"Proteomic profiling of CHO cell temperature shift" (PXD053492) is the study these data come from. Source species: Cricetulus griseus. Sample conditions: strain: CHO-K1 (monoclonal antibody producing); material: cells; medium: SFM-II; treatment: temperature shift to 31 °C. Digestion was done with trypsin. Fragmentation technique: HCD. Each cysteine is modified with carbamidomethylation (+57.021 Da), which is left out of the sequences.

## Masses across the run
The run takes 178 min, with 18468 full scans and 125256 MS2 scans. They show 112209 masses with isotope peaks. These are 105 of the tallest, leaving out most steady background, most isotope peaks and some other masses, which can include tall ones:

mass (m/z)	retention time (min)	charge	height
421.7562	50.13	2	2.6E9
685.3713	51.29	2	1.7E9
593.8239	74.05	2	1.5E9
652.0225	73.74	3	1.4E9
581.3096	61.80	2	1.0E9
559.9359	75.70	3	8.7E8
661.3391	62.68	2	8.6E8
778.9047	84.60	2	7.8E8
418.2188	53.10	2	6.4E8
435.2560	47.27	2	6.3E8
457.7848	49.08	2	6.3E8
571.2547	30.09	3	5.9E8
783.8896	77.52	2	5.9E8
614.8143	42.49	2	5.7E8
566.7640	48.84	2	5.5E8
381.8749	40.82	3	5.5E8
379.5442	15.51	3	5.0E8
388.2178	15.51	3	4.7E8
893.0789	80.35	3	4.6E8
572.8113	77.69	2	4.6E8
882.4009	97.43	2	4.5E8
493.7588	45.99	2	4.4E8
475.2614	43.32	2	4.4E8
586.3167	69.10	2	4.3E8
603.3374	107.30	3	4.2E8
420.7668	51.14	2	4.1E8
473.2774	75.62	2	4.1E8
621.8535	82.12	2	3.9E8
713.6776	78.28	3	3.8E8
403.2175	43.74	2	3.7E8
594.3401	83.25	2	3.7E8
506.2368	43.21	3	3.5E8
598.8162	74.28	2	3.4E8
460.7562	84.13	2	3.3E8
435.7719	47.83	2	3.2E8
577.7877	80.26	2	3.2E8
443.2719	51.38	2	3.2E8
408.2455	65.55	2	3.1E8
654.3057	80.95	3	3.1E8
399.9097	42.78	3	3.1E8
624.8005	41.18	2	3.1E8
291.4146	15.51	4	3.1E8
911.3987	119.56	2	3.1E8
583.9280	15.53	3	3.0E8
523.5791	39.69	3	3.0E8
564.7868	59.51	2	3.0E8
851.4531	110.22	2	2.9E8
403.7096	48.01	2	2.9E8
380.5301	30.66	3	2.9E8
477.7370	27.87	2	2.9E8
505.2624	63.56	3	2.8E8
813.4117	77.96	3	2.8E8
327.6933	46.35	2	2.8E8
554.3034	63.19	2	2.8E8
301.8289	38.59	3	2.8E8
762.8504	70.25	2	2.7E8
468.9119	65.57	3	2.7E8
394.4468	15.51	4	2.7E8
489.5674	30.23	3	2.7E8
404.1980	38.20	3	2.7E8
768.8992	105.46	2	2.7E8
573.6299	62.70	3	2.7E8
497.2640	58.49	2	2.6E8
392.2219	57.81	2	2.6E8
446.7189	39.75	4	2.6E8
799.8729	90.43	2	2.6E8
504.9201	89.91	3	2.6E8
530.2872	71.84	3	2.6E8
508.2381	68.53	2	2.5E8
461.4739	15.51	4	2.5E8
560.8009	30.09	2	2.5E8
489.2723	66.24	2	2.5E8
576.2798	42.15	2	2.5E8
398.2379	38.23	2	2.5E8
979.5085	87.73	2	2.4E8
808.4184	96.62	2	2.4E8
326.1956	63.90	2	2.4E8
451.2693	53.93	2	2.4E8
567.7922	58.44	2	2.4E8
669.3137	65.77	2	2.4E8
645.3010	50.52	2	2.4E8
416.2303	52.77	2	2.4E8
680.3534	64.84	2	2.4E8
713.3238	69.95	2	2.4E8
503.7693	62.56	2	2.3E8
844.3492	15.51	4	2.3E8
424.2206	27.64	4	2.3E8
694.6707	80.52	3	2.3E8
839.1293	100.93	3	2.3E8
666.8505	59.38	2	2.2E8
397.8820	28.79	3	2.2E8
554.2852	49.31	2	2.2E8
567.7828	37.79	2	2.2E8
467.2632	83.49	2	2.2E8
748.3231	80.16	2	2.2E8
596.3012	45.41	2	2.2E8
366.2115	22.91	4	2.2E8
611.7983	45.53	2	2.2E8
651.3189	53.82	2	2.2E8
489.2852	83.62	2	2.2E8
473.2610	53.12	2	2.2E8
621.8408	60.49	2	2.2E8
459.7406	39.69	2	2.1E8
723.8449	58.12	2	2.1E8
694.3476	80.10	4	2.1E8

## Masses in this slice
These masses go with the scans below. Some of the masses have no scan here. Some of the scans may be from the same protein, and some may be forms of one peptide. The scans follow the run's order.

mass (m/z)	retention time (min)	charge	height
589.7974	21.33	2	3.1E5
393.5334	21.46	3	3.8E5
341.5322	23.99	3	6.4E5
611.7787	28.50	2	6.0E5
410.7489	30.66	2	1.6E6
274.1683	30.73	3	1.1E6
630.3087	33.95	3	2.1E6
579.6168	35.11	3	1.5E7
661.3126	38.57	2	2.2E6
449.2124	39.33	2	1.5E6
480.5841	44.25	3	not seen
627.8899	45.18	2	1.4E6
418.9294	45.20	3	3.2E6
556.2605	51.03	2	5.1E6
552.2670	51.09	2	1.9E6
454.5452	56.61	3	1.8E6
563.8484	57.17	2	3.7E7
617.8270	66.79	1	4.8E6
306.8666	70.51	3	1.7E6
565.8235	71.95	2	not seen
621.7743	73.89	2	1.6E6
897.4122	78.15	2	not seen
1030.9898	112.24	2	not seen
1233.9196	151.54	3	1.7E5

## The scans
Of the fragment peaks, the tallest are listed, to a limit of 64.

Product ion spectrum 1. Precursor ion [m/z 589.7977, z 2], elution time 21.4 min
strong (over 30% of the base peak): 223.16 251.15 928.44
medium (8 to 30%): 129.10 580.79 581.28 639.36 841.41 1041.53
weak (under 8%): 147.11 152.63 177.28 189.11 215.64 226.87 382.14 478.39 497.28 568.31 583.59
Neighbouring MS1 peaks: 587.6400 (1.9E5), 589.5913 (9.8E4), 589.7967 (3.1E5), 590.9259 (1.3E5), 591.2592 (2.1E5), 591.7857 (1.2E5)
Peptide call: HLSSDAAPQPR
Match confidence: near certain
From: E3 ubiquitin-protein ligase UBR4 isoform X2 (Ubr4, A0A9J7FF48)
Fragment annotation: 928.44 = y9, 251.15 = b2, 223.16 = a2, 1041.53 = y10, 639.36 = y6, 580.79 = p-H2O^2+, 581.28 = p-NH3^2+, 841.41 = y8, 568.31 = y5, 497.28 = y4

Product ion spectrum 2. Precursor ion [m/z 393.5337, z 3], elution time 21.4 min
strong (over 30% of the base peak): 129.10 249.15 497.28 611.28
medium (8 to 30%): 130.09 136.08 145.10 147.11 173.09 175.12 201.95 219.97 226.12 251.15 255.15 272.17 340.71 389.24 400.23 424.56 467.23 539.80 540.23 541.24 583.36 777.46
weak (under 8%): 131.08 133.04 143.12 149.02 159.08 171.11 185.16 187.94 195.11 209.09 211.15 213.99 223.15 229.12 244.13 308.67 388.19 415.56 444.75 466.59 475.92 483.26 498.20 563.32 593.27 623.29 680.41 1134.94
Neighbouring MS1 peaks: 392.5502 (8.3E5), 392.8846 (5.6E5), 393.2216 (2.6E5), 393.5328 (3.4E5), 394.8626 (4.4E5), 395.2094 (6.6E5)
Peptide call: HLSSDAAPQPR
Match confidence: near certain
From: E3 ubiquitin-protein ligase UBR4 isoform X2 (Ubr4, A0A9J7FF48)
Fragment annotation: 497.28 = y4, 611.28 = b6, 249.15 = y4^2+, 272.17 = y2, 175.12 = y1, 255.15 = y2-NH3, 251.15 = b2, 400.23 = y3, 593.27 = b6-H2O, 223.15 = a2

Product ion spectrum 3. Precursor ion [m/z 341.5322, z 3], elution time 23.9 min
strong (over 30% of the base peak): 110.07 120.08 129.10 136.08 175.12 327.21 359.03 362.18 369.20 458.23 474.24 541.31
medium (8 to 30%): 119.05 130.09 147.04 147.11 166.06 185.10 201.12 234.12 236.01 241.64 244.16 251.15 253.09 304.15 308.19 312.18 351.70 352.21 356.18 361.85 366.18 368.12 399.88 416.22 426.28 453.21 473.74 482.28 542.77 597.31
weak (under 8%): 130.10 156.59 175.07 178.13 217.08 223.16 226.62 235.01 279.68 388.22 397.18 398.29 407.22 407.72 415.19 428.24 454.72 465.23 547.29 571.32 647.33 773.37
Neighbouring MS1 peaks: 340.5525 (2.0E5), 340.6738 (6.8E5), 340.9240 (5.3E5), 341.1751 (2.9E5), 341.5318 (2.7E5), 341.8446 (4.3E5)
Peptide call: RVAVDLGHR
Match confidence: near certain
From: Polyribonucleotide nucleotidyltransferase 1, mitochondrial (Pnpt1, A0A8C2LVM9)
Fragment annotation: 110.07 = imm(H), 541.31 = b5, 369.20 = y3, 120.08 = b2-NH3^2+, 327.21 = b3, 175.12 = y1, 597.31 = y5, 482.28 = y4, 241.64 = y4^2+, 185.10 = y3^2+, 426.28 = b4, 312.18 = y2, 398.29 = a4, 156.59 = y2^2+

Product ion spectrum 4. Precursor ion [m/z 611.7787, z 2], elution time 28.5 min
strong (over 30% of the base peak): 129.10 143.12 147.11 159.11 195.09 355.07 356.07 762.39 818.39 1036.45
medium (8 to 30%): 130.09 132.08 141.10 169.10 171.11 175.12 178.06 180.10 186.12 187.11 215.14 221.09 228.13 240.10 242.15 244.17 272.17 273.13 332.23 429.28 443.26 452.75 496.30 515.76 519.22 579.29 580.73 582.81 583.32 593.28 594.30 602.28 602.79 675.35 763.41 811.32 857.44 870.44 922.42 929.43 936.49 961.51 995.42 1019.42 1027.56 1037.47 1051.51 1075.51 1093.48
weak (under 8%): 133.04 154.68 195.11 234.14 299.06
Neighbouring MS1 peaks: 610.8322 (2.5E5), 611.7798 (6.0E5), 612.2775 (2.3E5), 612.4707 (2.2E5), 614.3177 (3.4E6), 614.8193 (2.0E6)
Peptide call: SVNCSTMAQPK
Match confidence: near certain
From: a variant or close relative of Septin (Septin7, A0A8C2LK12)
Fragment annotation: 129.10 = y1-H2O, 159.11 = a2, 1036.45 = y9, 147.11 = y1, 762.39 = y7, 922.42 = y8, 602.79 = p-H2O^2+, 244.17 = y2, 187.11 = b2, 130.09 = y1-NH3, 443.26 = y4, 675.35 = y6, 1019.42 = y9-NH3, 169.10 = b2-H2O

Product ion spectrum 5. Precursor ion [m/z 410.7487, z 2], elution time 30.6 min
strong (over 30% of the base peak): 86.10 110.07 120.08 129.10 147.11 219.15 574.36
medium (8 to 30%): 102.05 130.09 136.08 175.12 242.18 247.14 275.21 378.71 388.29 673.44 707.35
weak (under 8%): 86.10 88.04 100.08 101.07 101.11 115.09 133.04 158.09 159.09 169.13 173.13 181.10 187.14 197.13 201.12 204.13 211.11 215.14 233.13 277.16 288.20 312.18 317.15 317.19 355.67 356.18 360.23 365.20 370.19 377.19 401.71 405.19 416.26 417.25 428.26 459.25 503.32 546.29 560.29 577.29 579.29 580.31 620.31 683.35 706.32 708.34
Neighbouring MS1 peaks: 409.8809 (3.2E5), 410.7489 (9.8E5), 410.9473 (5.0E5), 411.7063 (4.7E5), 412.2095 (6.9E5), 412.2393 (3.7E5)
Peptide call: FVADLKK
Match confidence: near certain
From: Phosphomannomutase (Pmm2, G3GVN0)
Fragment annotation: 120.08 = imm(F), 86.10 = imm(L/I), 129.10 = y1-H2O, 219.15 = a2, 574.36 = y5, 147.11 = y1, 130.09 = y1-NH3, 673.44 = y6, 247.14 = b2, 388.29 = y3, 275.21 = y2, 242.18 = int. LK, 503.32 = y4, 101.11 = imm(K), 88.04 = imm(D), 546.29 = b5

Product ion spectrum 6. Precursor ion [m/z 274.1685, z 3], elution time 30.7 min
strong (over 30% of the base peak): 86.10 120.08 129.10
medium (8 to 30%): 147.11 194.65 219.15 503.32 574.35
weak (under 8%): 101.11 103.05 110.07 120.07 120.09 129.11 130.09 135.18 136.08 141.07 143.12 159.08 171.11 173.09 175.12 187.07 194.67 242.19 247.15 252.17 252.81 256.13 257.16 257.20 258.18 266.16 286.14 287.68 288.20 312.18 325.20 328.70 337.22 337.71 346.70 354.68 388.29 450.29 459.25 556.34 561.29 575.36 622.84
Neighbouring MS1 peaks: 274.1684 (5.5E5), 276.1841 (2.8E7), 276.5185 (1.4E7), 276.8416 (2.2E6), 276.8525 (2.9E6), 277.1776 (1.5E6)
The same neutral mass as scan 5, at another charge and at about the same time. Shared peaks include that scan's b2, y1, y3, y4 and y5.
Peptide call: FVADLKK
Match confidence: near certain
From: Phosphomannomutase (Pmm2, G3GVN0)
Fragment annotation: 120.08 = imm(F), 129.10 = y1-H2O, 86.10 = imm(L/I), 194.65 = y3^2+, 219.15 = a2, 574.35 = y5, 503.32 = y4, 147.11 = y1, 388.29 = y3, 287.68 = y5^2+, 143.12 = int. VA-CO, 247.15 = b2, 130.09 = y1-NH3, 242.19 = int. LK, 171.11 = int. VA, 337.22 = y6^2+, 187.07 = int. AD, 159.08 = int. AD-CO, 252.17 = y4^2+, 286.14 = int. VAD, 258.18 = y2-NH3, 101.11 = imm(K), 257.20 = y2-H2O, 556.34 = y5-H2O, 328.70 = b6-H2O^2+

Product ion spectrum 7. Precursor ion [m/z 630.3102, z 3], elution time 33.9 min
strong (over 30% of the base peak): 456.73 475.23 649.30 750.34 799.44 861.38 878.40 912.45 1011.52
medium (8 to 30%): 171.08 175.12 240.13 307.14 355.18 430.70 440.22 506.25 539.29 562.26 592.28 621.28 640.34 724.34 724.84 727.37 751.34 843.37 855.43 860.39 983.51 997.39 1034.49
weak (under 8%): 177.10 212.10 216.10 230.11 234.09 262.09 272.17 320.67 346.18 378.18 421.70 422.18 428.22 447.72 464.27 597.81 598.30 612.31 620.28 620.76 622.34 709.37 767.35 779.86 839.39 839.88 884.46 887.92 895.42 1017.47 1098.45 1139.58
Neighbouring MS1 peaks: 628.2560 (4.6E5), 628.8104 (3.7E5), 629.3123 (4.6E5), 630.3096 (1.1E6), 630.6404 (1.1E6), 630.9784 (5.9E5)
Peptide call: RGPEVTSQGVQTSSPACK
Match confidence: near certain
From: Ataxin-2 isoform X3 (Atxn2, A0A9J7FYN4)
Fragment annotation: 912.45 = b9, 750.34 = y7, 475.23 = y4, 878.40 = y8, 1011.52 = b10, 861.38 = y8-NH3, 456.73 = b9^2+, 649.30 = y6, 855.43 = b8, 539.29 = b5, 640.34 = b6, 562.26 = y5, 430.70 = y8-H2O^2+, 307.14 = y2, 860.39 = y8-H2O, 727.37 = b7, 1034.49 = y10, 440.22 = b4, 355.18 = b7-H2O^2+, 1139.58 = b11, 378.18 = y3, 895.42 = b9-NH3, 447.72 = b9-H2O^2+, 216.10 = int. SQ, 428.22 = b8^2+, 1017.47 = y10-NH3, 884.46 = a9, 230.11 = int. QT, 320.67 = b6^2+, 212.10 = b4-NH3^2+, 612.31 = b12-NH3^2+, 709.37 = b7-H2O

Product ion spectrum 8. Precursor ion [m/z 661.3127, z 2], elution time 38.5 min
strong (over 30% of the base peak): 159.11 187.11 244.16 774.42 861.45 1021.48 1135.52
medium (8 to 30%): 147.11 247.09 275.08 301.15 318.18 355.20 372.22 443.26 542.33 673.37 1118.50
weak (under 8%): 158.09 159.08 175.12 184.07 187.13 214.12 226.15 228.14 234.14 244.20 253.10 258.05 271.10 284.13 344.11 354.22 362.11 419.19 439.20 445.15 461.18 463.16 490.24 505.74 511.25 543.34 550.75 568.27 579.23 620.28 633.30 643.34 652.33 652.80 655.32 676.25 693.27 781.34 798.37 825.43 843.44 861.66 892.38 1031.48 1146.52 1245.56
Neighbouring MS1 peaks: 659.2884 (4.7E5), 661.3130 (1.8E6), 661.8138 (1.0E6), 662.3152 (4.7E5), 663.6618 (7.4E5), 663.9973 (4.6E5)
Peptide call: SVNCSTMVAQPK
Match confidence: near certain
From: Septin (Septin7, A0A8C2LK12)
Fragment annotation: 159.11 = a2, 861.45 = y8, 244.16 = y2, 1135.52 = y10, 187.11 = b2, 774.42 = y7, 1021.48 = y9, 275.08 = int. NC, 443.26 = y4, 673.37 = y6, 542.33 = y5, 301.15 = b3, 147.11 = y1, 1118.50 = y10-NH3, 372.22 = y3, 355.20 = y3-NH3, 247.09 = int. NC-CO, 226.15 = y2-H2O, 568.27 = y10^2+, 461.18 = b4, 511.25 = y9^2+, 362.11 = int. NCS, 214.12 = int. VN, 843.44 = y8-H2O, 652.80 = p-NH3^2+, 284.13 = b3-NH3, 463.16 = int. NCST

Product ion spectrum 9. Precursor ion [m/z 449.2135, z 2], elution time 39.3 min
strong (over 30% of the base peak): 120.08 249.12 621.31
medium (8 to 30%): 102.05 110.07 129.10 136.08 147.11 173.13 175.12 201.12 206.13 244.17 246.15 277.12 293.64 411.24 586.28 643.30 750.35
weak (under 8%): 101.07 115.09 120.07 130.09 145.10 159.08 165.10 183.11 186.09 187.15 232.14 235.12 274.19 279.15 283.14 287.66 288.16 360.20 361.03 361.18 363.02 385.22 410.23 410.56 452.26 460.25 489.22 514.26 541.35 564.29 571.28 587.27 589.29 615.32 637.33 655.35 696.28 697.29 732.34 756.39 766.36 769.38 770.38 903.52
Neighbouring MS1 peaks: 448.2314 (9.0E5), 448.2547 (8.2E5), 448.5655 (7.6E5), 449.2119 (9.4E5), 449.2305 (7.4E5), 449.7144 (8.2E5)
Peptide call: FEGGFQGR
Match confidence: near certain
From: Protein farnesyltransferase subunit beta (Churc1, G3HCE1)
Fragment annotation: 120.08 = imm(F), 621.31 = y6, 249.12 = a2, 750.35 = y7, 175.12 = y1, 277.12 = b2, 102.05 = imm(E), 732.34 = y7-H2O, 101.07 = imm(Q), 232.14 = y2, 564.29 = y5, 360.20 = y3
Looks chimeric with: VREEEIEVDAR/3 at m/z 448.89, with 246.15 = y2, 361.18 = y3, 460.25 = y4, 514.26 = b4, 589.29 = y5, 643.30 = b5, 756.39 = b6

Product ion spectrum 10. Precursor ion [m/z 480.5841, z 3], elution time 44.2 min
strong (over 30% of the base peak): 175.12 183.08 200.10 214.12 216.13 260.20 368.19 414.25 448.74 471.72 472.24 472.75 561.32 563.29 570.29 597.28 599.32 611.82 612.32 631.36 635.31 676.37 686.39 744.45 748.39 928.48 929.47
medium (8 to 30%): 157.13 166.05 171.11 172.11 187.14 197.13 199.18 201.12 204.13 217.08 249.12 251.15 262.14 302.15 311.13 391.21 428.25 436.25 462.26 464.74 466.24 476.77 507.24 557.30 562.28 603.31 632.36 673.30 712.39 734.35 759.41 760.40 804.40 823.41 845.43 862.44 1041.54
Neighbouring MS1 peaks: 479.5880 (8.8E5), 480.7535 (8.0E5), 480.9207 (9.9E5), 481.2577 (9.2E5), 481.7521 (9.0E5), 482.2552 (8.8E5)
Peptide call: AQQALSELHTVDK
Match confidence: near certain
From: E3 ubiquitin-protein ligase UBR4 isoform X2 (Ubr4, A0A9J7FF48)
Fragment annotation: 200.10 = b2, 183.08 = b2-NH3, 612.32 = y11-NH3^2+, 928.48 = y8, 611.82 = y11-H2O^2+, 599.32 = b6, 1041.54 = y9, 464.74 = y8^2+, 262.14 = y2, 462.26 = y4, 172.11 = a2, 712.39 = y6, 311.13 = b3-NH3

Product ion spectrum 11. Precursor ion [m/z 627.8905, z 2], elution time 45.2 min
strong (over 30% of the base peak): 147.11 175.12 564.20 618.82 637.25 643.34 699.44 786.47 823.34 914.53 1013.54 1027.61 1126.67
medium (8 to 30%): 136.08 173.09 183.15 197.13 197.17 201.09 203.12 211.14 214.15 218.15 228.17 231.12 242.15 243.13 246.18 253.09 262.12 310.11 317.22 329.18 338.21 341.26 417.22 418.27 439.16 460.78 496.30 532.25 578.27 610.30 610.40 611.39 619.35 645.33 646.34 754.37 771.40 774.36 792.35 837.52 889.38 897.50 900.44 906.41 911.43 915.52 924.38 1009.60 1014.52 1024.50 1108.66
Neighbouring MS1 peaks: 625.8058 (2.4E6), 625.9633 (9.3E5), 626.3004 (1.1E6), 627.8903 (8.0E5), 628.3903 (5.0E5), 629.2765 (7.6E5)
Peptide call: KVLQSPAITAVK
Match confidence: near certain
From: Polyribonucleotide nucleotidyltransferase 1, mitochondrial (Pnpt1, A0A8C2LVM9)
Fragment annotation: 1027.61 = y10, 786.47 = y8, 147.11 = y1, 699.44 = y7, 914.53 = y9, 1126.67 = y11, 1009.60 = b10, 246.18 = y2, 418.27 = y4, 228.17 = b2, 1108.66 = b11, 897.50 = y9-NH3, 460.78 = b9-H2O^2+, 837.52 = b8, 211.14 = b2-NH3, 341.26 = b3, 496.30 = b10-H2O^2+, 317.22 = y3

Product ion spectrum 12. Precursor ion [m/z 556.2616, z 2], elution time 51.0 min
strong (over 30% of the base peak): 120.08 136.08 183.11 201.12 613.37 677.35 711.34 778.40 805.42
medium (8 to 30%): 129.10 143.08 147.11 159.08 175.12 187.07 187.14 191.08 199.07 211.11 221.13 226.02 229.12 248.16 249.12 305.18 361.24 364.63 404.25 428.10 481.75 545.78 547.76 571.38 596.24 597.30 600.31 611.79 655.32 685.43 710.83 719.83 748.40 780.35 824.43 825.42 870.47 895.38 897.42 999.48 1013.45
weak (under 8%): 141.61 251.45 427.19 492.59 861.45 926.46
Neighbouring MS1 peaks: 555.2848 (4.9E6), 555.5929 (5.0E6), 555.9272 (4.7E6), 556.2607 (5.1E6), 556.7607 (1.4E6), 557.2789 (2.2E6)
Peptide call: DAFTDSAVSAK
Match confidence: very likely
From: Ataxin-2 isoform X3 (Atxn2, A0A9J7FYN4)
Fragment annotation: 120.08 = imm(F), 201.12 = y2-NH3, 778.40 = y8, 677.35 = y7, 147.11 = y1, 187.07 = b2, 159.08 = a2, 129.10 = y1-H2O, 305.18 = y3, 547.76 = p-NH3^2+, 404.25 = y4

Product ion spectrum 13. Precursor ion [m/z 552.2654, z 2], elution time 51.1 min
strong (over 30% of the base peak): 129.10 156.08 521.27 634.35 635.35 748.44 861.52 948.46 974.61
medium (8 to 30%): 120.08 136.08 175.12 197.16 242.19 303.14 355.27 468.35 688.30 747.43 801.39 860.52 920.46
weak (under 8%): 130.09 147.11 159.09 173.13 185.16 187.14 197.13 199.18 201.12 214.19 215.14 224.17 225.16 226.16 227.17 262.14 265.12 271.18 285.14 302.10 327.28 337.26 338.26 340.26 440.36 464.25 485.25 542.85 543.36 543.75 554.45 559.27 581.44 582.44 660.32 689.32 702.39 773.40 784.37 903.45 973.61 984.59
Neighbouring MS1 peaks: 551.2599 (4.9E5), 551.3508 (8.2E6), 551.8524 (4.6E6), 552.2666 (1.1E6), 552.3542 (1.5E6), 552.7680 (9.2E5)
Peptide call: RICEELFH
Match confidence: near certain
From: Phosphomannomutase (Pmm2, G3GVN0)
Fragment annotation: 156.08 = y1, 948.46 = b7, 920.46 = a7, 801.39 = b6, 120.08 = imm(F), 688.30 = b5, 303.14 = y2, 773.40 = a6, 543.75 = p-NH3^2+, 285.14 = y2-H2O, 559.27 = b4

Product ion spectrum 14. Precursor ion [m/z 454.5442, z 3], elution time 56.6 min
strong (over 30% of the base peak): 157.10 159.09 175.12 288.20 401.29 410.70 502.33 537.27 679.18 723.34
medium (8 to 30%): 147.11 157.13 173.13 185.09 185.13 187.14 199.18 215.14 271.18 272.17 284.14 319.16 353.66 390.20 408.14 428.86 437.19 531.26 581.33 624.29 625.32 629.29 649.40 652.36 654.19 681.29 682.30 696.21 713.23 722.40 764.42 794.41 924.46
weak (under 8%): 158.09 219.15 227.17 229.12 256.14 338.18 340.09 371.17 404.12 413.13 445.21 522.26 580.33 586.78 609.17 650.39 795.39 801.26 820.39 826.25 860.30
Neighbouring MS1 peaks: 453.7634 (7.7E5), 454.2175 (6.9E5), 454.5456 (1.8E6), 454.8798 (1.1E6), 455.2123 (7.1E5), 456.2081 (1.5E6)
Peptide call: NGEHCDFTILR
Match confidence: near certain
From: Septin (Septin7, A0A8C2LK12)
Fragment annotation: 401.29 = y3, 502.33 = y4, 288.20 = y2, 175.12 = y1, 924.46 = y7, 531.26 = y8^2+, 624.29 = y10^2+, 713.23 = b6, 764.42 = y6, 649.40 = y5, 271.18 = y2-NH3, 696.21 = b6-NH3, 860.30 = b7, 522.26 = y8-H2O^2+, 586.78 = y9-H2O^2+, 158.09 = y1-NH3, 413.13 = int. HCD

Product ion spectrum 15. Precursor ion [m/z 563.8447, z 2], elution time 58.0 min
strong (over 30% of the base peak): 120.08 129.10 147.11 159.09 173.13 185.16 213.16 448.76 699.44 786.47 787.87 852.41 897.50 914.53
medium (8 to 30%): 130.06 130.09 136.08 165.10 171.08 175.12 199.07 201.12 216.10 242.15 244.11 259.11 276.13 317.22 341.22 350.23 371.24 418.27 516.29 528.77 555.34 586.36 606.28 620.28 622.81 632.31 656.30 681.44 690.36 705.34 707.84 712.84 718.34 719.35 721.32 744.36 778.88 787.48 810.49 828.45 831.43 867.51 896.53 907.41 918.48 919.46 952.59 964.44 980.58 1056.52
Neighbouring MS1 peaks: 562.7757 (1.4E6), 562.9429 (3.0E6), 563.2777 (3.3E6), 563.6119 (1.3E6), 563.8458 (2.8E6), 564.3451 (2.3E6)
Compared with scan 11, this peptide measures about 128.09 Da lighter. Shared peaks include scan 11's y1, y3, y4, y7, y8 and y9. Moved by the same mass: that scan's b3 to 213.16 (b2 here), b11 to 980.58 (b10 here).
Peptide call: VLQSPAITAVK
Match confidence: near certain
From: Polyribonucleotide nucleotidyltransferase 1, mitochondrial (Pnpt1, A0A8C2LVM9)
Fragment annotation: 185.16 = a2, 699.44 = y7, 786.47 = y8, 914.53 = y9, 129.10 = y1-H2O, 147.11 = y1, 213.16 = b2, 448.76 = y9-H2O^2+, 897.50 = y9-NH3, 418.27 = y4, 130.09 = y1-NH3, 317.22 = y3, 980.58 = b10, 350.23 = y7^2+, 242.15 = int. LQ, 341.22 = b3, 555.34 = p-NH3^2+, 896.53 = y9-H2O, 681.44 = y7-H2O, 216.10 = int. QS

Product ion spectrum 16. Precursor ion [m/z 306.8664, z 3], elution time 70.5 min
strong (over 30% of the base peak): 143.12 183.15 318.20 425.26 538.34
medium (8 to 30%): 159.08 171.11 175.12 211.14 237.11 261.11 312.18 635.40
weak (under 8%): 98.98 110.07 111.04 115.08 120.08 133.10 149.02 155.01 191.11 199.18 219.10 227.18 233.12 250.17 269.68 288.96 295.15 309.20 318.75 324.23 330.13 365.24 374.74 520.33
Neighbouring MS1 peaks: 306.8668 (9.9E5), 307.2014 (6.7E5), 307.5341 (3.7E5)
Peptide call: GLLPLLHR
Match confidence: near certain
From: Protein farnesyltransferase subunit beta (Churc1, G3HCE1)
Fragment annotation: 318.20 = y5^2+, 143.12 = a2, 538.34 = y4, 425.26 = y3, 183.15 = int. LP-CO, 635.40 = y5, 175.12 = y1, 211.14 = int. LP, 171.11 = b2, 312.18 = y2, 374.74 = y6^2+, 199.18 = int. LL-CO, 269.68 = y4^2+, 110.07 = imm(H), 324.23 = int. LLP, 295.15 = y2-NH3, 520.33 = y4-H2O, 250.17 = y6^3+, 227.18 = int. LL

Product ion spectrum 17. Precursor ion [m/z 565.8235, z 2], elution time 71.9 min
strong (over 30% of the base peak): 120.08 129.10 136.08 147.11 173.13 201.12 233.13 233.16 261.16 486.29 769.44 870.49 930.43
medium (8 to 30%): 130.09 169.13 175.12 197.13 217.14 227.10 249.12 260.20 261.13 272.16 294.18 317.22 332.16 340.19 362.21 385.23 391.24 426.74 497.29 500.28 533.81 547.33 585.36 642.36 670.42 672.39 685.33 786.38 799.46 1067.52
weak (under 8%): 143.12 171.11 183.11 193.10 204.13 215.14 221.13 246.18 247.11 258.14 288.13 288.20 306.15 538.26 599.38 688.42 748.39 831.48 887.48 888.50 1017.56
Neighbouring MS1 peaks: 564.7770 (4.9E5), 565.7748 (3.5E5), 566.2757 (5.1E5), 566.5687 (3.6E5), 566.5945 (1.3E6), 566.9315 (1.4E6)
Peptide call: IFTPSPEIVK
Match confidence: near certain
From: Polyribonucleotide nucleotidyltransferase 1, mitochondrial (Pnpt1, A0A8C2LVM9)
Fragment annotation: 870.49 = y8, 120.08 = imm(F), 769.44 = y7, 129.10 = y1-H2O, 261.16 = b2, 147.11 = y1, 233.16 = a2, 130.09 = y1-NH3, 426.74 = y8-H2O^2+, 385.23 = y7^2+, 500.28 = y9-H2O^2+, 585.36 = y5, 672.39 = y6, 362.21 = b3, 340.19 = int. PEI, 246.18 = y2, 1017.56 = y9

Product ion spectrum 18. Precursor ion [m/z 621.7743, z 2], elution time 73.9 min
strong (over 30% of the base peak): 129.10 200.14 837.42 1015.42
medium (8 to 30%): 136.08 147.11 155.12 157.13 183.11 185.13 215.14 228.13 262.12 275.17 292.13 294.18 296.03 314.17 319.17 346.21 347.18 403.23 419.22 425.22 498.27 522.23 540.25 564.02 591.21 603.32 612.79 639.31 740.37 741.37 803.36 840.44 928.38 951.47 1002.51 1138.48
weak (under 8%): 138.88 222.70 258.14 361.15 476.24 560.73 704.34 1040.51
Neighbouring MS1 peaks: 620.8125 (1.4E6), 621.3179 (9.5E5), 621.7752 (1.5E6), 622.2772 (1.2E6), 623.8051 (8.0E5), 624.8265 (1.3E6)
Peptide call: NISCEVDMFK
Match confidence: near certain
From: Polyribonucleotide nucleotidyltransferase 1, mitochondrial (Pnpt1, A0A8C2LVM9)
Fragment annotation: 200.14 = a2, 1015.42 = y8, 129.10 = y1-H2O, 147.11 = y1, 228.13 = b2, 928.38 = y7, 639.31 = y5, 540.25 = y4, 294.18 = y2, 425.22 = y3, 361.15 = int. ISC

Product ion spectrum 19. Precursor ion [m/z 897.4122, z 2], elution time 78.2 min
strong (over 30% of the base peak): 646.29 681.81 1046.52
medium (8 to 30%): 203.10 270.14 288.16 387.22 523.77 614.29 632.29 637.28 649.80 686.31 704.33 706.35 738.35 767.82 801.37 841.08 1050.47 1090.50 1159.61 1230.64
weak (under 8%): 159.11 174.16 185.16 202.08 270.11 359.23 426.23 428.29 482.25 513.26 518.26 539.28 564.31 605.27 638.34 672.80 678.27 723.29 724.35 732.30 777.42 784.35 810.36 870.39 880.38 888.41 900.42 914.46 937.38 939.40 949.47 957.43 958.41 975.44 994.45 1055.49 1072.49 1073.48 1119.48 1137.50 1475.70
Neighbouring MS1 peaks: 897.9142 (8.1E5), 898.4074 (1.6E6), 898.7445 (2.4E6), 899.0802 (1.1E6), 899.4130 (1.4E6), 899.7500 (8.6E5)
Peptide call: SSIVMGEPISQSSSNSSP
Match confidence: very likely
From: Polyribonucleotide nucleotidyltransferase 1, mitochondrial (Pnpt1, A0A8C2LVM9)
Fragment annotation: 270.14 = b3-H2O, 387.22 = b4, 288.16 = b3, 203.10 = y2, 1090.50 = y11, 704.33 = b7, 801.37 = b8, 686.31 = b7-H2O, 880.38 = y9, 888.41 = p-H2O^2+, 426.23 = int. PISQ, 914.46 = b9, 975.44 = y10-H2O, 359.23 = a4, 518.26 = b5, 1073.48 = y11-NH3, 513.26 = int. PISQS, 1072.49 = y11-H2O

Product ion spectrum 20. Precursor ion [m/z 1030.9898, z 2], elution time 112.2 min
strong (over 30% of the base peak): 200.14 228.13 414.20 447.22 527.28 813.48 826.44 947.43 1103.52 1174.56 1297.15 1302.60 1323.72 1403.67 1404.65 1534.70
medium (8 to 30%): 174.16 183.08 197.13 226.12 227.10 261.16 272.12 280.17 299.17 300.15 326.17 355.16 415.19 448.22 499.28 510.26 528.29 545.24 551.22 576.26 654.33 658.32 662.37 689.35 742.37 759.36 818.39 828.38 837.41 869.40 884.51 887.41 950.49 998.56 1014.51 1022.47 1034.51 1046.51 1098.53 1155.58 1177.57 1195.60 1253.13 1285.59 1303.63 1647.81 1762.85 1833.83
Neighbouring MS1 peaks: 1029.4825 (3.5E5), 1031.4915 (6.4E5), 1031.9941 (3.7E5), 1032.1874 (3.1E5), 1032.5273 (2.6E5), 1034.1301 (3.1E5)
Peptide call: NIADLMTQAGVEELEGENK
Match confidence: near certain
From: Heat shock factor-binding protein 1 (I79_000282, G3GRY7)
Fragment annotation: 200.14 = a2, 1403.67 = y13, 1103.52 = y10, 1174.56 = y11, 414.20 = b4, 228.13 = b2, 1534.70 = y14, 947.43 = y8, 527.28 = b5, 447.22 = y4, 1302.60 = y12, 261.16 = y2, 576.26 = y5, 689.35 = y6, 300.15 = int. IAD, 1833.83 = y17, 1285.59 = y12-NH3, 658.32 = b6, 299.17 = b3, 818.39 = y7, 1046.51 = y9, 759.36 = b7, 1762.85 = y16, 1647.81 = y15, 510.26 = b5-NH3, 887.41 = b8, 1022.47 = p-NH3^2+

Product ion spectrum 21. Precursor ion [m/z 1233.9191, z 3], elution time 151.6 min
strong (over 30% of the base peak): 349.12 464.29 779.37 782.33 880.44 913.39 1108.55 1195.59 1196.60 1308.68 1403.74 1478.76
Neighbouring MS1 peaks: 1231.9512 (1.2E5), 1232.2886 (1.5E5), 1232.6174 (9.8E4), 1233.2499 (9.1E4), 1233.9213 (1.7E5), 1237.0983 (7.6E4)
Peptide call: TFQEEFMPVETFSEFLDAAGLLSEVTDAEGFLK with an M+2 precursor
Match confidence: very likely
From: E3 ubiquitin-protein ligase UBR4 isoform X2 (Ubr4, A0A9J7FF48)
Fragment annotation: 1196.60 = y11 isotope, 1478.76 = y14, 913.39 = b7, 1195.59 = y11, 464.29 = y4, 1108.55 = y10, 782.33 = b6, 1308.68 = y12, 1403.74 = y13-H2O, 880.44 = y8

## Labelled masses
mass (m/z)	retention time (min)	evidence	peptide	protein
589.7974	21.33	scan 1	HLSSDAAPQPR	Ubr4
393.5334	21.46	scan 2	HLSSDAAPQPR	Ubr4
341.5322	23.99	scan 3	RVAVDLGHR	Pnpt1
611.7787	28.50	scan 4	SVNCSTMAQPK	a variant or close relative of Septin7
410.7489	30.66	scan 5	FVADLKK	Pmm2
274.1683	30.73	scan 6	FVADLKK	Pmm2
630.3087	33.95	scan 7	RGPEVTSQGVQTSSPACK	Atxn2
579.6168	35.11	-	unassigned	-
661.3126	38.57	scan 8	SVNCSTMVAQPK	Septin7
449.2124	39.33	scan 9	FEGGFQGR	Churc1
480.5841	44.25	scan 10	AQQALSELHTVDK	Ubr4
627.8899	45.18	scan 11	KVLQSPAITAVK	Pnpt1
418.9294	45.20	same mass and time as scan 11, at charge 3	KVLQSPAITAVK	Pnpt1
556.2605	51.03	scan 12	DAFTDSAVSAK	Atxn2
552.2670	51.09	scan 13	RICEELFH	Pmm2
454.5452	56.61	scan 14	NGEHCDFTILR	Septin7
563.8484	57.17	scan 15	VLQSPAITAVK	Pnpt1
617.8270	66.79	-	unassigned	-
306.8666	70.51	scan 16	GLLPLLHR	Churc1
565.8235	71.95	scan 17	IFTPSPEIVK	Pnpt1
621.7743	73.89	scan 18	NISCEVDMFK	Pnpt1
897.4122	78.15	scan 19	SSIVMGEPISQSSSNSSP	Pnpt1
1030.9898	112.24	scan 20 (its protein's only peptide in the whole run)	NIADLMTQAGVEELEGENK	Heat shock factor-binding protein 1 (G3GRY7) (rests on one peptide)
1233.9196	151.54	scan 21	TFQEEFMPVETFSEFLDAAGLLSEVTDAEGFLK with an M+2 precursor	Ubr4

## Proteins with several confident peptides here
- Scans 1, 2, 10 and 21: 3 peptides of E3 ubiquitin-protein ligase UBR4 isoform X2 (Ubr4, A0A9J7FF48). These scans cover residues 921-931, 1837-1849 and 5194-5226 of its 5233 residues.
- Scans 3, 11, 15, 17, 18 and 19: 6 peptides of Polyribonucleotide nucleotidyltransferase 1, mitochondrial (Pnpt1, A0A8C2LVM9). These scans cover residues 52-60, 282-291, 375-384, 756-767 and 773-790 of its 790 residues.
- Scans 4, 8 and 14: 3 peptides of Septin (Septin7, A0A8C2LK12) or of its close relatives.
- Scans 5, 6 and 13: 2 peptides of Phosphomannomutase (Pmm2, G3GVN0). These scans cover residues 153-159 and 235-242 of its 242 residues.
- Scans 7 and 12: 2 peptides of Ataxin-2 isoform X3 (Atxn2, A0A9J7FYN4). These scans cover residues 316-326 and 841-858 of its 1280 residues.
- Scans 9 and 16: 2 peptides of Protein farnesyltransferase subunit beta (Churc1, G3HCE1). These scans cover residues 284-291 and 306-313 of its 437 residues.